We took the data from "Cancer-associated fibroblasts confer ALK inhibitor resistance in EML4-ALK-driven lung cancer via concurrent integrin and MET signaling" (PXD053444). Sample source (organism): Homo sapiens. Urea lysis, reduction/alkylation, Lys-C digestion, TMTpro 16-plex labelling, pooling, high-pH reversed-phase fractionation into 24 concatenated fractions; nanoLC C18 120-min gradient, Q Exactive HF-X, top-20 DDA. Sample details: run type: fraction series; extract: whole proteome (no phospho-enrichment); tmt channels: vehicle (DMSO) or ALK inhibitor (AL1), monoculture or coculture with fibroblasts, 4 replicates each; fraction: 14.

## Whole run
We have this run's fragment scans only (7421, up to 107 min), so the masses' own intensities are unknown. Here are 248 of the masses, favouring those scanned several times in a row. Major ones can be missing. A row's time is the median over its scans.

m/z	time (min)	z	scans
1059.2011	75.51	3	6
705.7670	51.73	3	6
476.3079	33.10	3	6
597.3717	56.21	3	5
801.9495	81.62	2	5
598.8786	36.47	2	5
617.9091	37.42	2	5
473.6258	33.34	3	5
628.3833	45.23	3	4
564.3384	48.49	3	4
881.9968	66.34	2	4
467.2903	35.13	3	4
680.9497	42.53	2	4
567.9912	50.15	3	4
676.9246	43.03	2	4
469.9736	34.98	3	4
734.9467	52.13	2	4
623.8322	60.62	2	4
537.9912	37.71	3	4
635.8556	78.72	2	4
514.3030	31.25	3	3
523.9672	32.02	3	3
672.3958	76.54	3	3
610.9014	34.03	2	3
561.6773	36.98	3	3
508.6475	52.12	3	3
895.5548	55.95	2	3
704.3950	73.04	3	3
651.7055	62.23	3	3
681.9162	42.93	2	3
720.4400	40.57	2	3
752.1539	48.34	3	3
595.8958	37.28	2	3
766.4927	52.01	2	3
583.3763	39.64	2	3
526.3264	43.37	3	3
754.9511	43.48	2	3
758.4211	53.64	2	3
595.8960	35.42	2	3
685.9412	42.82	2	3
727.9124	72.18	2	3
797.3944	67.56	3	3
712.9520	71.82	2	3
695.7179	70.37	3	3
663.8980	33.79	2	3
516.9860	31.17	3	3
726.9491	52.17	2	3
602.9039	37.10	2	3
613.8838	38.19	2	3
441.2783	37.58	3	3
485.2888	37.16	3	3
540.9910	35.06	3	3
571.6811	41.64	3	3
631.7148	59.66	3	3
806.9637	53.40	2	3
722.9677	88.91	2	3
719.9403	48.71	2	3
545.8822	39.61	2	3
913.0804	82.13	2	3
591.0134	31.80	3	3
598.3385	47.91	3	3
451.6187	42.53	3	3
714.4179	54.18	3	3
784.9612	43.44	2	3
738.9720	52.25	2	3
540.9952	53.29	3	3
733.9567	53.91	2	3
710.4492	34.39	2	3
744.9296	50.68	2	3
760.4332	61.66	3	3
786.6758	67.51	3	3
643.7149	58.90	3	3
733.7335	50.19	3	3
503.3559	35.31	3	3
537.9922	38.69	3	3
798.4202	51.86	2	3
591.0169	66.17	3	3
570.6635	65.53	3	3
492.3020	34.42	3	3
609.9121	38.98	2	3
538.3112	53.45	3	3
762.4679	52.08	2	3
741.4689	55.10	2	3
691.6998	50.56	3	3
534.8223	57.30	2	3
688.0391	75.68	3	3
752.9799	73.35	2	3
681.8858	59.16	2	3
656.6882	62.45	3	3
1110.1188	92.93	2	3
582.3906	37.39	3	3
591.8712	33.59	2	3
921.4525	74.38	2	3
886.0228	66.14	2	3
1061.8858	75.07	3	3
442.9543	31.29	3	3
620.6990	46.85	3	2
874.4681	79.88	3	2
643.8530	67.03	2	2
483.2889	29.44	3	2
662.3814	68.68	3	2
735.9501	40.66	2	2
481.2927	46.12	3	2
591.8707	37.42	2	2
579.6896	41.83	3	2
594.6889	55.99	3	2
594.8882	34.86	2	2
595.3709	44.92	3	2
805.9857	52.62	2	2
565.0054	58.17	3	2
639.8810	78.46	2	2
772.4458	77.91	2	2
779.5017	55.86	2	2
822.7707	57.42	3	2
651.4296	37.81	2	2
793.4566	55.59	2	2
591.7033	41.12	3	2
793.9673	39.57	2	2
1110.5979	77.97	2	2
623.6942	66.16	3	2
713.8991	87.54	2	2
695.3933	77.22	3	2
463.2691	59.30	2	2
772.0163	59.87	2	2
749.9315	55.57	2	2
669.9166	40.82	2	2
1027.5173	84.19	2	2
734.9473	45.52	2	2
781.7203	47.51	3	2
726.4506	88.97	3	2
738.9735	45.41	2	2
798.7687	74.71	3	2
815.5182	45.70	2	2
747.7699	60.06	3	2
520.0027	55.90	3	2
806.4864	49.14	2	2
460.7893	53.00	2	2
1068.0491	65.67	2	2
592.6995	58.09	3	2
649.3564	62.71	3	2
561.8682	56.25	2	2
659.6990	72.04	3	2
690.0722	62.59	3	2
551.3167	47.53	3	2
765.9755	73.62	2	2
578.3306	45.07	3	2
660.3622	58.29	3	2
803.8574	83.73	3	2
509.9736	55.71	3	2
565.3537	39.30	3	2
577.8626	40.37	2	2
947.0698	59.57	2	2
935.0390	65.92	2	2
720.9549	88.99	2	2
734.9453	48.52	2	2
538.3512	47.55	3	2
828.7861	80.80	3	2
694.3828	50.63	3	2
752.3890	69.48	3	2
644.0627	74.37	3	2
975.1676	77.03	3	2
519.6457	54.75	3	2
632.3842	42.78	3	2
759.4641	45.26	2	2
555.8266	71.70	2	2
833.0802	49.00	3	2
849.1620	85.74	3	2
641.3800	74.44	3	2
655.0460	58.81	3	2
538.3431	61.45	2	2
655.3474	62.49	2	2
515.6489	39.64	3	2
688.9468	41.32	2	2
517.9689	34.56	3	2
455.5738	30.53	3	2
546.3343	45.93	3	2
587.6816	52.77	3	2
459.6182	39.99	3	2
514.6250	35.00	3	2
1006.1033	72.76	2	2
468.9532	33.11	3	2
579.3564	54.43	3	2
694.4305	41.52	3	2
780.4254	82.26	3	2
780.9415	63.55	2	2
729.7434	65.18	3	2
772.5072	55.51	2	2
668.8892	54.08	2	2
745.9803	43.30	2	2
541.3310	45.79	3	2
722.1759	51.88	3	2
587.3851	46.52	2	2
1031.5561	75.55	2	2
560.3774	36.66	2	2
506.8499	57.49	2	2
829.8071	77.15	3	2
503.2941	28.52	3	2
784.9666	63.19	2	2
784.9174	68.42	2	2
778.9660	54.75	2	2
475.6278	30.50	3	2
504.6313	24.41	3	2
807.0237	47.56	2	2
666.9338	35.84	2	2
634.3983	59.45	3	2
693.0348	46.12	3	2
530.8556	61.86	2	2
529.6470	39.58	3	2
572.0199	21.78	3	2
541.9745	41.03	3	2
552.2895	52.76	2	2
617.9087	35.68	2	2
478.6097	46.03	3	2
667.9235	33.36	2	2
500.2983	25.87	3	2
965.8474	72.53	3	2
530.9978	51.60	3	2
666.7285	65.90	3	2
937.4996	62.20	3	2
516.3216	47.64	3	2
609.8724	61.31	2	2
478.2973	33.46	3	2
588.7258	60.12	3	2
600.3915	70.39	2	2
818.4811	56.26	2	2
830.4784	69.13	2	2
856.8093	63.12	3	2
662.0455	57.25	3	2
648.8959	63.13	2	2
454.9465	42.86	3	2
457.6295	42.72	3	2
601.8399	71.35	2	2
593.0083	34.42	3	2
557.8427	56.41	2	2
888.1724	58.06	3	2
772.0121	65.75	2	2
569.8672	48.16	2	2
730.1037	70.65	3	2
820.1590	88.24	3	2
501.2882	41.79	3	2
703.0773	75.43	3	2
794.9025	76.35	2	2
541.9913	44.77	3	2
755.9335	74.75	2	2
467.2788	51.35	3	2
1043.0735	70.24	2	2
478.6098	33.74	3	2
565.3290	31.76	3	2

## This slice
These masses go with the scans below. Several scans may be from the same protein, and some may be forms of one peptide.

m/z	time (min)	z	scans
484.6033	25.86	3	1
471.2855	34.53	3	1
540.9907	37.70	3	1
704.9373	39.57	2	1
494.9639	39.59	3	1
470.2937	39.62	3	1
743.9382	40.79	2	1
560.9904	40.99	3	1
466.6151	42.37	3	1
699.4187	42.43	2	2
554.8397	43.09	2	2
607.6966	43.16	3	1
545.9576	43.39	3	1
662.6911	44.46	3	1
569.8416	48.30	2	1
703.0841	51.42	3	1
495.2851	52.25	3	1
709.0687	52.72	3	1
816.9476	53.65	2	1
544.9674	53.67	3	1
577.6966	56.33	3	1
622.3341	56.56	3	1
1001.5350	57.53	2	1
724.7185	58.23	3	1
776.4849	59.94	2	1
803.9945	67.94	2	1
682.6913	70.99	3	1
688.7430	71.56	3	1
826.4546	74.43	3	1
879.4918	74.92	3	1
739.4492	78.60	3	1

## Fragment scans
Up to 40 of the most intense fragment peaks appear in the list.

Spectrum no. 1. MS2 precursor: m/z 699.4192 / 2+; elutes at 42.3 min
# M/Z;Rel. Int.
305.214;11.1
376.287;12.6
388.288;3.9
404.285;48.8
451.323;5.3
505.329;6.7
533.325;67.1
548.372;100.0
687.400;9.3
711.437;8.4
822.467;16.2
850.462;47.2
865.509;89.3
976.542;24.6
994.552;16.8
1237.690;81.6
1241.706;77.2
Matched peaks: 451.323: y1 +K(+304.21), 548.372: y2 +P, 711.437: y3 +Y, 865.509: y5 +PG, 994.552: y6 +E, 404.285: b1 +(+304.21)-V, 533.325: b2 +E, 687.400: b4 +PG, 850.462: b5 +Y, 976.542: y6-H2O, 376.287: a1, 505.329: a2, 822.467: a5, 305.214: cleaved tag
Best hit: (+304.21)-VEPGYPK(+304.21) (prob. 0.99)
Source protein: Matrix metalloproteinase-14 (MMP14, P50281)

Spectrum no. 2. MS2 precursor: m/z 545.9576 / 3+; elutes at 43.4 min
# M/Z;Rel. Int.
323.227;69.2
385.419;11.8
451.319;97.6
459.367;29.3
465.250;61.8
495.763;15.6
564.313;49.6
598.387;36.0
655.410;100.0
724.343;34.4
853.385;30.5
Matched peaks: 451.319: y1 +K(+304.21), 598.387: y2 +F, 655.410: y3 +G, 564.313: b2 +(+304.21)-C(+57.02)V, 724.343: b3 +C(+57.02), 853.385: b4 +E
Best hit: (+304.21)-C(+57.02)VC(+57.02)EQGFK(+304.21) (prob. 0.90)
Source protein: Tenascin (TNC, P24821)

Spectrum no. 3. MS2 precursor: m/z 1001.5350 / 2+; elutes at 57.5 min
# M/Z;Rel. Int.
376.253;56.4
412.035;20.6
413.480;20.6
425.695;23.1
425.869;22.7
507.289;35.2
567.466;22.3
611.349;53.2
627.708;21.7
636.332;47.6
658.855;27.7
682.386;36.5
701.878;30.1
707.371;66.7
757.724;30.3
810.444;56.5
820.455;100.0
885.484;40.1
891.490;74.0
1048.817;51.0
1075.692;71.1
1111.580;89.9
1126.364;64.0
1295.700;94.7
Matched peaks: 611.349: y2 +C(+57.02)K(+304.21), 682.386: y3 +A, 810.444: y4 +Q, 1111.580: y7 +TAE, 1295.700: y9 +LA, 376.253: b1 +(+304.21)-A, 507.289: b2 +M, 636.332: b3 +E, 707.371: b4 +A, 820.455: b5 +L, 891.490: b6 +A
Best hit: (+304.21)-AMEALATAEQAC(+57.02)K(+304.21) (prob. 0.99)
Source protein: Ribosome-binding protein 1 (RRBP1, Q9P2E9)

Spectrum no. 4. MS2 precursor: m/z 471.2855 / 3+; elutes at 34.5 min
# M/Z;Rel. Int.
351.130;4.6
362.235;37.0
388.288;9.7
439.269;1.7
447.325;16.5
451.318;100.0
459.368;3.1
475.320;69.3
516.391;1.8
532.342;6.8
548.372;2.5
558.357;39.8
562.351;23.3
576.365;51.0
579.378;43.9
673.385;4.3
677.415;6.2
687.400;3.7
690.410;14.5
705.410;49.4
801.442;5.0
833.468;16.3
Matched peaks: 451.318: y1 +K(+304.21), 579.378: y2 +Q, 362.235: b1 +(+304.21)-G, 475.320: b2 +I, 576.365: b3 +T, 705.410: b4 +E, 833.468: b5 +Q, 562.351: y2-NH3, 690.410: y3-NH3, 558.357: b3-H2O, 687.400: b4-H2O, 447.325: a2, 548.372: a3, 677.415: a4
Best hit: (+304.21)-GITEQQK(+304.21) (prob. 0.99)
Source protein: X-ray repair cross-complementing protein 5 (XRCC5, P13010)

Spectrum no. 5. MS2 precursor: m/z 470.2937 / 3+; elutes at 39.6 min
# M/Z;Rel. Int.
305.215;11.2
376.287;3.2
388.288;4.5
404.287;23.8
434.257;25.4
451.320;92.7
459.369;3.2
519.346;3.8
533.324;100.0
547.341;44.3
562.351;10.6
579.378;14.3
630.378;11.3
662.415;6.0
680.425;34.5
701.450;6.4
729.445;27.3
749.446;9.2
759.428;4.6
Matched peaks: 451.320: y1 +K(+304.21), 579.378: y2 +Q, 680.425: y3 +T, 404.287: b1 +(+304.21)-V, 533.324: b2 +E, 630.378: b3 +P, 729.445: b4 +V, 562.351: y2-NH3, 662.415: y3-H2O, 376.287: a1, 701.450: a4, 305.215: cleaved tag
Best hit: (+304.21)-VEPVTQK(+304.21) (prob. 0.99)
Source protein: Band 4.1-like protein 2 (EPB41L2, O43491)

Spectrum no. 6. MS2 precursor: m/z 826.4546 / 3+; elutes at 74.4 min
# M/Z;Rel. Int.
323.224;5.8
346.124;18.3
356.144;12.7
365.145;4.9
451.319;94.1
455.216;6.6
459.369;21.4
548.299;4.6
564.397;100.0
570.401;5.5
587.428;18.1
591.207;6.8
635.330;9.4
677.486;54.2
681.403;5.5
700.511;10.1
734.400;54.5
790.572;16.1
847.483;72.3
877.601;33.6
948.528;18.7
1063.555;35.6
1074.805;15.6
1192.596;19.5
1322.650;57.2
Matched peaks: 451.319: y1 +K(+304.21), 564.397: y2 +L, 677.486: y3 +I, 790.572: y4 +L, 877.601: y5 +S, 548.299: b2 +(+304.21)-QD, 635.330: b3 +S, 734.400: b4 +V, 847.483: b5 +I, 948.528: b6 +T, 1063.555: b7 +D, 1192.596: b8 +E, 346.124: internal-TDE, 365.145: internal-NYS
Best hit: (+304.21)-QDSVITDEMNYSLILK(+304.21) (prob. 0.99)
Source protein: Glutamate--cysteine ligase catalytic subunit (GCLC, P48506)

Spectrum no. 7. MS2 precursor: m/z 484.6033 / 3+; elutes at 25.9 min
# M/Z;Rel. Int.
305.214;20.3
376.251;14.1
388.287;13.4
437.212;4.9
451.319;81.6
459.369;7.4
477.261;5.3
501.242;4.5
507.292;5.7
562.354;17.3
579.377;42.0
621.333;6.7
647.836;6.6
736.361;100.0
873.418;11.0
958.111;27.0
Matched peaks: 451.319: y1 +K(+304.21), 579.377: y2 +Q, 376.251: b1 +(+304.21)-A, 507.292: b2 +M, 621.333: b4 +GG, 736.361: b5 +D, 873.418: b6 +H, 437.212: b6++, 501.242: b7++ +Q, 562.354: y2-NH3, 305.214: cleaved tag
Best hit: (+304.21)-AMGGDHQK(+304.21) (prob. 0.99)
Source protein: A-kinase anchor protein 12 (AKAP12, Q02952)

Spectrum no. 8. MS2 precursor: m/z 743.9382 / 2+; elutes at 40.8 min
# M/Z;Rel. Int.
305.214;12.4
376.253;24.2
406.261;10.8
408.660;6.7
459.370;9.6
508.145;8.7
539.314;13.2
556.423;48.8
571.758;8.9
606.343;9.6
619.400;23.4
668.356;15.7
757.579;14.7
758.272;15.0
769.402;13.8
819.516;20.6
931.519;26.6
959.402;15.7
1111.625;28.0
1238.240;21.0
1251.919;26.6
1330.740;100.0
Matched peaks: nothing assigned
Best hit: unidentified

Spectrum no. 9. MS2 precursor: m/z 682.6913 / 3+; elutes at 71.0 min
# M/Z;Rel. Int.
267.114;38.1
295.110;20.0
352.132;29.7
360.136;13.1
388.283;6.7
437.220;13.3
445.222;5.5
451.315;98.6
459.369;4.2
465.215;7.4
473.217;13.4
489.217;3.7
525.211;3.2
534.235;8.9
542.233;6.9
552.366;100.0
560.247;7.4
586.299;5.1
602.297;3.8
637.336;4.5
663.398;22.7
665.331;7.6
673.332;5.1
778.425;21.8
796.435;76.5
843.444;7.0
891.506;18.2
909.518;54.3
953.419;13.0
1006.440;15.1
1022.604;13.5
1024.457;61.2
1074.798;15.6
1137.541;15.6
Matched peaks: 451.315: y1 +K(+304.21), 552.366: y2 +T, 796.435: y4 +DE, 909.518: y5 +L, 1022.604: y6 +I, 295.110: b2 +MY, 352.132: b3 +G, 465.215: b4 +I, 665.331: b6 +SL, 953.419: b8 +C(+57.02)Q, 1024.457: b9 +A, 1137.541: b10 +I, 663.398: y3-H2O, 778.425: y4-H2O, 891.506: y5-H2O, 534.235: b5-H2O, 1006.440: b9-H2O, 267.114: a2, 437.220: a4, 637.336: a6, 473.217: internal-LC(+57.02)QA
Best hit: MYGISLC(+57.02)QAILDETK(+304.21) (prob. 0.99)
Source protein: Annexin A1 (ANXA1, P04083)

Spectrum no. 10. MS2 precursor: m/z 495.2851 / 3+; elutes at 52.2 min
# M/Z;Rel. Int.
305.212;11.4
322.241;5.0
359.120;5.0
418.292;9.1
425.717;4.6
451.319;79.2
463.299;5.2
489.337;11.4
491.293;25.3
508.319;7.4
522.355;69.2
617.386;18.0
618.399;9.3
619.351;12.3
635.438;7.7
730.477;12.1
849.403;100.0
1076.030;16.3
Matched peaks: 451.319: y1 +K(+304.21), 522.355: y2 +A, 635.438: y3 +L, 491.293: b1 +(+304.21)-W, 619.351: b2 +Q, 849.403: b4 +DD, 463.299: a1, 359.120: internal-QDD, 305.212: cleaved tag
Best hit: (+304.21)-WQDDLAK(+304.21) (prob. 0.98)
Source protein: LIM domain only protein 7 (LMO7, Q8WWI1)

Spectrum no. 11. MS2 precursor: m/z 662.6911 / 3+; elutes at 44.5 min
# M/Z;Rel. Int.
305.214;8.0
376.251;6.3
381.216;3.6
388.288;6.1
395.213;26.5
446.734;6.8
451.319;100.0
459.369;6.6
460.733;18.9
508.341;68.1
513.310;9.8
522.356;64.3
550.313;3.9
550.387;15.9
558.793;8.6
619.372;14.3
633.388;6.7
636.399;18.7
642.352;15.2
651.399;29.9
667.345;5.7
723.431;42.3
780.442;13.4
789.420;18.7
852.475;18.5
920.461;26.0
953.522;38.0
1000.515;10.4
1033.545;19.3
Matched peaks: 451.319: y1 +K(+304.21), 508.341: y2 +G, 636.399: y3 +Q, 723.431: y4 +S, 852.475: y5 +E, 953.522: y6 +T, 376.251: b1 +(+304.21)-A, 513.310: b2 +H, 642.352: b3 +E, 789.420: b4 +F, 395.213: b4++, 920.461: b5 +M, 460.733: b5++, 1033.545: b6 +I, 619.372: y3-NH3, 558.793: b7-H2O++, 305.214: cleaved tag
Best hit: (+304.21)-AHEFMITESQGK(+304.21) (prob. 0.99)
Source protein: La-related protein 6 (LARP6, Q9BRS8)

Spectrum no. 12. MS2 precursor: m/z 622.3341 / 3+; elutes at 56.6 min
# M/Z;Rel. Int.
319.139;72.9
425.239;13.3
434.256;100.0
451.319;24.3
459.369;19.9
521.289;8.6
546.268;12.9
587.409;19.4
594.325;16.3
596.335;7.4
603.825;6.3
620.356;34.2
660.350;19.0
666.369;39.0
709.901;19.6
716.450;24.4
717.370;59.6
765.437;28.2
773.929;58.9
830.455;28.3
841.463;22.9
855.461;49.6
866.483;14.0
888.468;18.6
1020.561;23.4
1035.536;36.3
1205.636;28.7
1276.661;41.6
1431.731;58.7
Matched peaks: 319.139: y2 +YH, 546.268: y4 +VQ, 888.468: y7 +SRV, 1035.536: y8 +F, 1205.636: y10 +GI, 1431.731: y12 +PE, 434.256: b1 +(+304.21)-E, 660.350: b3 +PE, 717.370: b4 +G, 830.455: b5 +I, 709.901: b10++, 773.929: b11++ +Q, 855.461: b12++ +Y
Best hit: (+304.21)-EPEGIFSRVVQYH (prob. 0.99)
Source protein: Large ribosomal subunit protein bL20m (MRPL20, Q9BYC9)

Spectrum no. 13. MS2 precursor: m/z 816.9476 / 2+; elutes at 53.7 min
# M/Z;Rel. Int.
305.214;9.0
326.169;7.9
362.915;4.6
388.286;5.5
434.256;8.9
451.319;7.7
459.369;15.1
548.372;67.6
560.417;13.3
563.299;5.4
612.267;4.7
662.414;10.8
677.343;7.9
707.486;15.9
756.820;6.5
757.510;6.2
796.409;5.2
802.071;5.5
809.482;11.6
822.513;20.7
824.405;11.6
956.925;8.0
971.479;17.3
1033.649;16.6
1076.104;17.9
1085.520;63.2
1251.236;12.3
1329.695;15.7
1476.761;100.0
Matched peaks: 451.319: y1 +K(+304.21), 548.372: y2 +P, 662.414: y3 +N, 809.482: y4 +F, 434.256: b1 +(+304.21)-E, 563.299: b2 +E, 677.343: b3 +N, 824.405: b4 +F, 971.479: b5 +F, 1085.520: b6 +N, 796.409: a4, 305.214: cleaved tag
Best hit: (+304.21)-EENFFNPK(+304.21) (prob. 0.99)
Source protein: Insulin-like growth factor 2 mRNA-binding protein 2 (IGF2BP2, Q9Y6M1)

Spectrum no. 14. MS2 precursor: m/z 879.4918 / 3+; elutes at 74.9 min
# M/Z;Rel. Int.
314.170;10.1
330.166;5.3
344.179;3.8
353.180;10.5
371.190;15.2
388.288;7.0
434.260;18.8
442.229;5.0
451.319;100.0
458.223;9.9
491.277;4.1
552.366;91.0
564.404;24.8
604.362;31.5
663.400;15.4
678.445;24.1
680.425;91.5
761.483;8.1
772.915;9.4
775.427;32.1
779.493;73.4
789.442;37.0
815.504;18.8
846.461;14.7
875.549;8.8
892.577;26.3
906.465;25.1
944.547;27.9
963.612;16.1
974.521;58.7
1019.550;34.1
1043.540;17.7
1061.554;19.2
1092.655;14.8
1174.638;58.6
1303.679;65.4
Matched peaks: 451.319: y1 +K(+304.21), 552.366: y2 +T, 680.425: y3 +Q, 779.493: y4 +V, 892.577: y5 +L, 963.612: y6 +A, 1092.655: y7 +E, 434.260: b1 +(+304.21)-E, 491.277: b2 +G, 604.362: b3 +L, 789.442: b5 +GQ, 846.461: b6 +G, 974.521: b7 +Q, 1061.554: b8 +S, 1174.638: b9 +L, 1303.679: b10 +E, 663.400: y3-NH3, 761.483: y4-H2O, 875.549: y5-NH3, 1043.540: b8-H2O, 314.170: internal-LEA, 330.166: internal-SLE, 353.180: internal-LEQ-H2O, 371.190: internal-LEQ, 442.229: internal-QLEA, 458.223: internal-QSLE
Best hit: (+304.21)-EGLGQGQSLEQLEALVQTK(+304.21) (prob. 0.90)
Source protein: Homer protein homolog 3 (HOMER3, Q9NSC5)

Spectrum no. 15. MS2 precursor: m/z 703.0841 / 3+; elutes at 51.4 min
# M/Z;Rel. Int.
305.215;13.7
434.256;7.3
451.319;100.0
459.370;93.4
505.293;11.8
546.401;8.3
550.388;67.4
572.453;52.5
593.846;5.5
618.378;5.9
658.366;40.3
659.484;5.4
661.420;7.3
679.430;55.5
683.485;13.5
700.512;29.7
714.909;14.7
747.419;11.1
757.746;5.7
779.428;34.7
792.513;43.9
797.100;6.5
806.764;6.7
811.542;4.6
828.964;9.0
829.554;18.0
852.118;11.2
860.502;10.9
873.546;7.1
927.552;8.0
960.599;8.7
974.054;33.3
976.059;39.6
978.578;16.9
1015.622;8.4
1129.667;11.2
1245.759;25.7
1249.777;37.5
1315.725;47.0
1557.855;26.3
Matched peaks: 451.319: y1 +K(+304.21), 550.388: y2 +V, 679.430: y3 +E, 792.513: y4 +L, 978.578: y6 +GE, 873.546: b5, 1015.622: b7 +AA, 1129.667: b8 +N, 593.846: b9++ +G, 1315.725: b10 +E, 658.366: b10++, 714.909: b11++ +L, 1557.855: b12 +E, 779.428: b12++, 828.964: b13++ +V, 661.420: y3-H2O, 927.552: b6-NH3, 305.215: cleaved tag
Best hit: (+304.21)-VRALEAANGELEVK(+304.21) (prob. 0.99)
Source protein: Keratin, type I cytoskeletal 19 (KRT19, P08727) (or a close relative)

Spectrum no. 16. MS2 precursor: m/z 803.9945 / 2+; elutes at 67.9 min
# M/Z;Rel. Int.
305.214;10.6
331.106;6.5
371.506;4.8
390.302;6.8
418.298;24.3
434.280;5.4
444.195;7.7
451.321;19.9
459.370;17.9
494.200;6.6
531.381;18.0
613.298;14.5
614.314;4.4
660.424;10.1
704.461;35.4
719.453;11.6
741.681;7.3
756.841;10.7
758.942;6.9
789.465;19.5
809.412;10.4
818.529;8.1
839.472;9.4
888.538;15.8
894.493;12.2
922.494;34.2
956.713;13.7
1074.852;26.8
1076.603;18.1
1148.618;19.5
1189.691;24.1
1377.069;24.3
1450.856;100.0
Matched peaks: nothing assigned
Best hit: none found

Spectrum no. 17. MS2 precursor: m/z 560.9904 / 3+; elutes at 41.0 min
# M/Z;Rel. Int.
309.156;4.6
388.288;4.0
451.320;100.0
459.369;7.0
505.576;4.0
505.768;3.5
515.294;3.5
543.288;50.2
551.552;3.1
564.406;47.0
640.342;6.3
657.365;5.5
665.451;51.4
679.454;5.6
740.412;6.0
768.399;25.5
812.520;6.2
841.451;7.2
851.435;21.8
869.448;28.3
Matched peaks: 451.320: y1 +K(+304.21), 564.406: y2 +L, 665.451: y3 +T, 812.520: y4 +F, 543.288: b5, 640.342: b6 +P, 768.399: b7 +Q, 869.448: b8 +T, 851.435: b8-H2O, 515.294: a5, 841.451: a8
Best hit: LRSGEPQTFTLK(+304.21) (prob. 0.99)
Source protein: Integrin beta-1 (ITGB1, P05556)

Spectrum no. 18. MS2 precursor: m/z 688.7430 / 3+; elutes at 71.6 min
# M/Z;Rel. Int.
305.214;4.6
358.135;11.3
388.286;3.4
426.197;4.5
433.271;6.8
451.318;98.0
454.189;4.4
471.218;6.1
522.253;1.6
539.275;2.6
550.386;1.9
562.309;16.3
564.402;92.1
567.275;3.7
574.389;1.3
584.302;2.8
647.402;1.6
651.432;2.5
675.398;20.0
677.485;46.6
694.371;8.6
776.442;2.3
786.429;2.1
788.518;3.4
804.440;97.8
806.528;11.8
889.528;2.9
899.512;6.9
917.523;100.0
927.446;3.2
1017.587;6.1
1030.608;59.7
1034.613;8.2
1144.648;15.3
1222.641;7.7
Matched peaks: 451.318: y1 +K(+304.21), 564.402: y2 +L, 677.485: y3 +L, 806.528: y4 +E, 1034.613: y6 +NN, 433.271: b1 +(+304.21)-Q, 562.309: b2 +E, 675.398: b3 +L, 804.440: b4 +E, 917.523: b5 +L, 1030.608: b6 +L, 1144.648: b7 +N, 788.518: y4-H2O, 1017.587: y6-NH3, 786.429: b4-H2O, 899.512: b5-H2O, 647.402: a3, 776.442: a4, 889.528: a5, 358.135: internal-NNE, 471.218: internal-LNNE, 305.214: cleaved tag
Best hit: (+304.21)-QELELLNNELLK(+304.21) (prob. 0.99)
Source protein: Angiopoietin-related protein 2 (ANGPTL2, Q9UKU9)

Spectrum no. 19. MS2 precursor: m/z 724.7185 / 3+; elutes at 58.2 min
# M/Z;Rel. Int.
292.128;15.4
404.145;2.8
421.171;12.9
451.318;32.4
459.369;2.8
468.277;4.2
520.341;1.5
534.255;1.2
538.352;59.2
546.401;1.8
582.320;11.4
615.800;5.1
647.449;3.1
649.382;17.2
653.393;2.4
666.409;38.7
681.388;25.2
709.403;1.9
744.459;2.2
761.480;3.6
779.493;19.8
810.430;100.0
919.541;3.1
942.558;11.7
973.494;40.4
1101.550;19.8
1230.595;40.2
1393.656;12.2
Matched peaks: 451.318: y1 +K(+304.21), 538.352: y2 +S, 666.409: y3 +Q, 779.493: y4 +L, 942.558: y5 +Y, 468.277: b1 +(+304.21)-Y, 582.320: b2 +N, 681.388: b3 +V, 810.430: b4 +E, 973.494: b5 +Y, 1101.550: b6 +Q, 1230.595: b7 +E, 1393.656: b8 +Y, 520.341: y2-H2O, 649.382: y3-NH3, 761.480: y4-H2O, 653.393: a3, 292.128: internal-YQ, 421.171: internal-EYQ, 534.255: internal-QEYL
Best hit: (+304.21)-YNVEYQEYLQSK(+304.21) (prob. 0.99)
Source protein: AMSH-like protease (STAMBPL1, Q96FJ0)

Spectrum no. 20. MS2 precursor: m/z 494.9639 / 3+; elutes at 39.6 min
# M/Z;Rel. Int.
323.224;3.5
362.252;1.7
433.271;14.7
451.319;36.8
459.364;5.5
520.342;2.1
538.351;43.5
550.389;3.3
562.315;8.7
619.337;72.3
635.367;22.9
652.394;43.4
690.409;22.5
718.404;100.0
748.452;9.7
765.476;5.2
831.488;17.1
Matched peaks: 451.319: y1 +K(+304.21), 538.351: y2 +S, 652.394: y3 +N, 765.476: y4 +L, 433.271: b1 +(+304.21)-Q, 562.315: b2 +E, 619.337: b3 +G, 718.404: b4 +V, 831.488: b5 +L, 520.342: y2-H2O, 635.367: y3-NH3, 748.452: y4-NH3, 690.409: a4
Best hit: (+304.21)-QEGVLNSK(+304.21) (prob. 0.99)
Source protein: Thimet oligopeptidase (THOP1, P52888)

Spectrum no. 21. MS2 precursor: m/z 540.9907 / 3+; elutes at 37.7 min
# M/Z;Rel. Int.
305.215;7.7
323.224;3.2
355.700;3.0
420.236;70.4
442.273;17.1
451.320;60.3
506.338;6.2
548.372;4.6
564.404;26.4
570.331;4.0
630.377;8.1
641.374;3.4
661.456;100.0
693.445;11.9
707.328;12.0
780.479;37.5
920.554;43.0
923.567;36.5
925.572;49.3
Matched peaks: 451.320: y1 +K(+304.21), 564.404: y2 +L, 693.445: y3 +E, 780.479: y4 +S, 442.273: b1 +(+304.21)-H, 570.331: b2 +Q, 641.374: b3 +A, 355.700: b4-H2O++, 305.215: cleaved tag
Best hit: (+304.21)-HQASISELK(+304.21) (prob. 0.99)
Source protein: Band 4.1-like protein 2 (EPB41L2, O43491)

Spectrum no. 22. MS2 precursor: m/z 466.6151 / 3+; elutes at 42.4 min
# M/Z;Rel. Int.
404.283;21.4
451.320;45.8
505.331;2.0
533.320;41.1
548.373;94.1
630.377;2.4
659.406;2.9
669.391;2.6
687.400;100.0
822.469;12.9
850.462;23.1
Same neutral mass as scan 1, at another charge and at about the same time. The peaks in common include that scan's b1, b2, b4, b5, y1 and y2.
Matched peaks: 451.320: y1 +K(+304.21), 548.373: y2 +P, 404.283: b1 +(+304.21)-V, 533.320: b2 +E, 630.377: b3 +P, 687.400: b4 +G, 850.462: b5 +Y, 669.391: b4-H2O, 505.331: a2, 659.406: a4, 822.469: a5
Best hit: (+304.21)-VEPGYPK(+304.21) (prob. 0.99)
Source protein: Matrix metalloproteinase-14 (MMP14, P50281)

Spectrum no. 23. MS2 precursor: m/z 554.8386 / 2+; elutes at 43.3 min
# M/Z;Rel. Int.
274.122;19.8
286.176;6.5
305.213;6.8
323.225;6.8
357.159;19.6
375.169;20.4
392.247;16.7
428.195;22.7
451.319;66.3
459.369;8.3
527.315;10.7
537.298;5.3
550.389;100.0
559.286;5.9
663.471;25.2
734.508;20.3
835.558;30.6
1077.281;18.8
Matched peaks: 451.319: y1 +K(+304.21), 550.389: y2 +V, 663.471: y3 +I, 734.508: y4 +A, 835.558: y5 +T, 274.122: b2 +C(+57.02)L, 375.169: b3 +T, 559.286: b5 +AI, 357.159: b3-H2O, 428.195: b4-H2O, 286.176: internal-LTA, 305.213: cleaved tag
Best hit: C(+57.02)LTAIVK(+304.21) (prob. 0.99)
Source protein: Annexin A1 (ANXA1, P04083)

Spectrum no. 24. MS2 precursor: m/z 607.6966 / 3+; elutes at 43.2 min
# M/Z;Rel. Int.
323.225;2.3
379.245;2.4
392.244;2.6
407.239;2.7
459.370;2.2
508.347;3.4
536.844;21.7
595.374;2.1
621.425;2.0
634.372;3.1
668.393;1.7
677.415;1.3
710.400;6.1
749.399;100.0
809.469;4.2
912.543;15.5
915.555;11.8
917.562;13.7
Matched peaks: 508.347: y2 +GK(+304.21), 621.425: y3 +I, 536.844: y7++, 392.244: b1 +(+304.21)-S, 634.372: b3 +LE, 749.399: b4 +D
Best hit: (+304.21)-SLEDPPTRIGK(+304.21) (prob. 0.98)
Source protein: Leucine zipper protein 1 (LUZP1, Q86V48)

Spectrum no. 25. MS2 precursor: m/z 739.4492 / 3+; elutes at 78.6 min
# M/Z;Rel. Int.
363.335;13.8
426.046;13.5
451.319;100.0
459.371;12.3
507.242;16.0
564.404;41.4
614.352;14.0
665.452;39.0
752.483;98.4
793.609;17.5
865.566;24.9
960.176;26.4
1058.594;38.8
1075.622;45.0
Matched peaks: 451.319: y1 +K(+304.21), 564.404: y2 +L, 665.452: y3 +T, 752.483: y4 +S, 865.566: y5 +I, 1075.622: b7, 1058.594: b7-NH3
Best hit: (+304.21)-LLREAMGIYISTLK(+304.21) (prob. 0.90)
Source protein: Activator of 90 kDa heat shock protein ATPase homolog 1 (AHSA1, O95433)

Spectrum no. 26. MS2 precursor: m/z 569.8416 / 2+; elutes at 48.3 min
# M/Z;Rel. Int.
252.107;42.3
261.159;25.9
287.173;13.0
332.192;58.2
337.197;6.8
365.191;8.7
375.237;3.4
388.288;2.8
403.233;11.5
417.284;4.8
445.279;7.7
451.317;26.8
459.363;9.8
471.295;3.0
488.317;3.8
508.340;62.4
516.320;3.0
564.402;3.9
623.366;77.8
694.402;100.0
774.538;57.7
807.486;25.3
Matched peaks: 451.317: y1 +K(+304.21), 508.340: y2 +G, 623.366: y3 +D, 694.402: y4 +A, 807.486: y5 +L, 332.192: b3 +AIF, 445.279: b4 +L, 516.320: b5 +A, 417.284: a4, 261.159: internal-IF
Best hit: AIFLADGK(+304.21) (prob. 0.99)
Source protein: Coronin-1B (CORO1B, Q9BR76)

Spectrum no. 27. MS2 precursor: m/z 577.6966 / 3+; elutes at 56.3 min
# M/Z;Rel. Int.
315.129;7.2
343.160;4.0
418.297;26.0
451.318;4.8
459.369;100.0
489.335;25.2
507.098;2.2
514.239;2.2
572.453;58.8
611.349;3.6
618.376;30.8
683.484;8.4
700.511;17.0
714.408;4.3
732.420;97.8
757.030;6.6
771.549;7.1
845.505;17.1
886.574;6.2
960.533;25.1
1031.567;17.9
Matched peaks: nothing assigned
Best hit: not identified

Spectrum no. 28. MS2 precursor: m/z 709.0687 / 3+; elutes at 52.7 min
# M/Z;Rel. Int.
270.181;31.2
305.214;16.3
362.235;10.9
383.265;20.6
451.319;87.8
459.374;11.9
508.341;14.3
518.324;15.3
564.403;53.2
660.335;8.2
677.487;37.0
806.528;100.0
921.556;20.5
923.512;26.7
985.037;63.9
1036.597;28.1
Matched peaks: 451.319: y1 +K(+304.21), 564.403: y2 +L, 677.487: y3 +I, 806.528: y4 +E, 921.556: y5 +D, 362.235: b1 +(+304.21)-G, 518.324: b3 +GV, 660.335: b9++, 305.214: cleaved tag
Best hit: (+304.21)-GGVWRNTEDEILK(+304.21) (prob. 0.99)
Source protein: Cell division cycle 5-like protein (CDC5L, Q99459)

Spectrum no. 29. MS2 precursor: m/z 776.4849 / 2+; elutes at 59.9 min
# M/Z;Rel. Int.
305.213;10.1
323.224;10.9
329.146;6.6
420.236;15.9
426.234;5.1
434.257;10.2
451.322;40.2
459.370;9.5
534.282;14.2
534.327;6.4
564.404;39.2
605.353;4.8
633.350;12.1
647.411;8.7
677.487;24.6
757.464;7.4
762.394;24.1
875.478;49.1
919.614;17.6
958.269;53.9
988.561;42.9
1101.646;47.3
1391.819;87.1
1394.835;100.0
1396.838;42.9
Matched peaks: 451.322: y1 +K(+304.21), 564.404: y2 +L, 677.487: y3 +I, 919.614: y5 +EL, 420.236: b1 +(+304.21)-D, 534.282: b2 +N, 633.350: b3 +V, 762.394: b4 +E, 875.478: b5 +L, 988.561: b6 +I, 1101.646: b7 +L, 605.353: a3, 305.213: cleaved tag
Best hit: (+304.21)-DNVELILK(+304.21) (prob. 0.98)
Source protein: ARF GTPase-activating protein GIT2 (GIT2, Q14161)

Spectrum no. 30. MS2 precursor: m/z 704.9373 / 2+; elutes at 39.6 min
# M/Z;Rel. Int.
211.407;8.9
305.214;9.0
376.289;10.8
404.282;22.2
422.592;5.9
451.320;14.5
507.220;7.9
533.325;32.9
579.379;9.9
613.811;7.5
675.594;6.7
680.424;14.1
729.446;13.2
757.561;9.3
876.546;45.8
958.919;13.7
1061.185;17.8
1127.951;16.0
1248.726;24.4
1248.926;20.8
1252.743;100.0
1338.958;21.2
Same neutral mass as scan 5, in a different charge state and at about the same time. Recurring here: scan 5's b1, b2, b4, y1, y2 and y3.
Matched peaks: 451.320: y1 +K(+304.21), 579.379: y2 +Q, 680.424: y3 +T, 876.546: y5 +PV, 404.282: b1 +(+304.21)-V, 533.325: b2 +E, 729.446: b4 +PV, 376.289: a1, 305.214: cleaved tag
Best hit: (+304.21)-VEPVTQK(+304.21) (prob. 0.98)
Source protein: Band 4.1-like protein 2 (EPB41L2, O43491)

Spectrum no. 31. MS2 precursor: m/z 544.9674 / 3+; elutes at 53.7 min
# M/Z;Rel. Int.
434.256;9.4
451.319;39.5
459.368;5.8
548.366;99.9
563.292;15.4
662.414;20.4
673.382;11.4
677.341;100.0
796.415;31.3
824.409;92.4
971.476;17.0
The same neutral mass as scan 13, in a different charge state and at about the same time. Recurring here: scan 13's b1, b3, b4, b5, y1, y2 and y3.
Matched peaks: 451.319: y1 +K(+304.21), 548.366: y2 +P, 662.414: y3 +N, 434.256: b1 +(+304.21)-E, 677.341: b3 +EN, 824.409: b4 +F, 971.476: b5 +F, 796.415: a4
Best hit: (+304.21)-EENFFNPK(+304.21) (prob. 0.99)
Source protein: Insulin-like growth factor 2 mRNA-binding protein 2 (IGF2BP2, Q9Y6M1)

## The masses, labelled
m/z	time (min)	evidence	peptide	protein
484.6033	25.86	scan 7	(+304.21)-AMGGDHQK(+304.21)	AKAP12
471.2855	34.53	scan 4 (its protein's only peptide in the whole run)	(+304.21)-GITEQQK(+304.21)	XRCC5 (rests on one peptide)
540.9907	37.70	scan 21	(+304.21)-HQASISELK(+304.21)	EPB41L2
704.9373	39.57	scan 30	(+304.21)-VEPVTQK(+304.21)	EPB41L2
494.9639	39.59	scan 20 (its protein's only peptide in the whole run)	(+304.21)-QEGVLNSK(+304.21)	THOP1 (rests on one peptide)
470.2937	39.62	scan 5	(+304.21)-VEPVTQK(+304.21)	EPB41L2
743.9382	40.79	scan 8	no label	-
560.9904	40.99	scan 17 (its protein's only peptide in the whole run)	LRSGEPQTFTLK(+304.21)	ITGB1 (rests on one peptide)
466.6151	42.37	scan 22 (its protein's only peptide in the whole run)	(+304.21)-VEPGYPK(+304.21)	MMP14 (rests on one peptide)
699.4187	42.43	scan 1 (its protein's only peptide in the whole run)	(+304.21)-VEPGYPK(+304.21)	MMP14 (rests on one peptide)
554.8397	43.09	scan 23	C(+57.02)LTAIVK(+304.21)	ANXA1
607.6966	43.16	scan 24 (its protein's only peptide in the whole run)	(+304.21)-SLEDPPTRIGK(+304.21)	LUZP1 (rests on one peptide)
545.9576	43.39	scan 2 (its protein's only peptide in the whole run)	(+304.21)-C(+57.02)VC(+57.02)EQGFK(+304.21)	TNC (rests on one peptide)
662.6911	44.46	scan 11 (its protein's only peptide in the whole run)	(+304.21)-AHEFMITESQGK(+304.21)	LARP6 (rests on one peptide)
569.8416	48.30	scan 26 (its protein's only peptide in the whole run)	AIFLADGK(+304.21)	CORO1B (rests on one peptide)
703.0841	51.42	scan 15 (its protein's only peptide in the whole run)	(+304.21)-VRALEAANGELEVK(+304.21)	KRT19 (or a close relative) (rests on one peptide)
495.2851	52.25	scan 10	(+304.21)-WQDDLAK(+304.21)	LMO7
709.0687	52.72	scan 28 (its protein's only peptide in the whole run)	(+304.21)-GGVWRNTEDEILK(+304.21)	CDC5L (rests on one peptide)
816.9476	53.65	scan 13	(+304.21)-EENFFNPK(+304.21)	IGF2BP2
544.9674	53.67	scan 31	(+304.21)-EENFFNPK(+304.21)	IGF2BP2
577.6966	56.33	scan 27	no label	-
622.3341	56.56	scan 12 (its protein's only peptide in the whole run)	(+304.21)-EPEGIFSRVVQYH	MRPL20 (rests on one peptide)
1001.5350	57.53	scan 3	(+304.21)-AMEALATAEQAC(+57.02)K(+304.21)	RRBP1
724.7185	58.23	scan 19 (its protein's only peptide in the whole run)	(+304.21)-YNVEYQEYLQSK(+304.21)	STAMBPL1 (rests on one peptide)
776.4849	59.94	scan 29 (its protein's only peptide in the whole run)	(+304.21)-DNVELILK(+304.21)	GIT2 (rests on one peptide)
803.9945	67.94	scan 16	no label	-
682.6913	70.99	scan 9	MYGISLC(+57.02)QAILDETK(+304.21)	ANXA1
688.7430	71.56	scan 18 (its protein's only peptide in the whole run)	(+304.21)-QELELLNNELLK(+304.21)	ANGPTL2 (rests on one peptide)
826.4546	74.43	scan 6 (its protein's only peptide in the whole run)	(+304.21)-QDSVITDEMNYSLILK(+304.21)	GCLC (rests on one peptide)
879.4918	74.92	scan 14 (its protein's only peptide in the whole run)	(+304.21)-EGLGQGQSLEQLEALVQTK(+304.21)	HOMER3 (rests on one peptide)
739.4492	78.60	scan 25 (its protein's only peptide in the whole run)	(+304.21)-LLREAMGIYISTLK(+304.21)	AHSA1 (rests on one peptide)

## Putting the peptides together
- Scans 5, 21 and 30: 2 peptides of Band 4.1-like protein 2 (EPB41L2, O43491). These scans cover residues 644-652 and 726-732 of its 1005 residues.
- Scans 9 and 23: 2 peptides of Annexin A1 (ANXA1, P04083). These scans cover residues 263-269 and 318-332 of its 346 residues.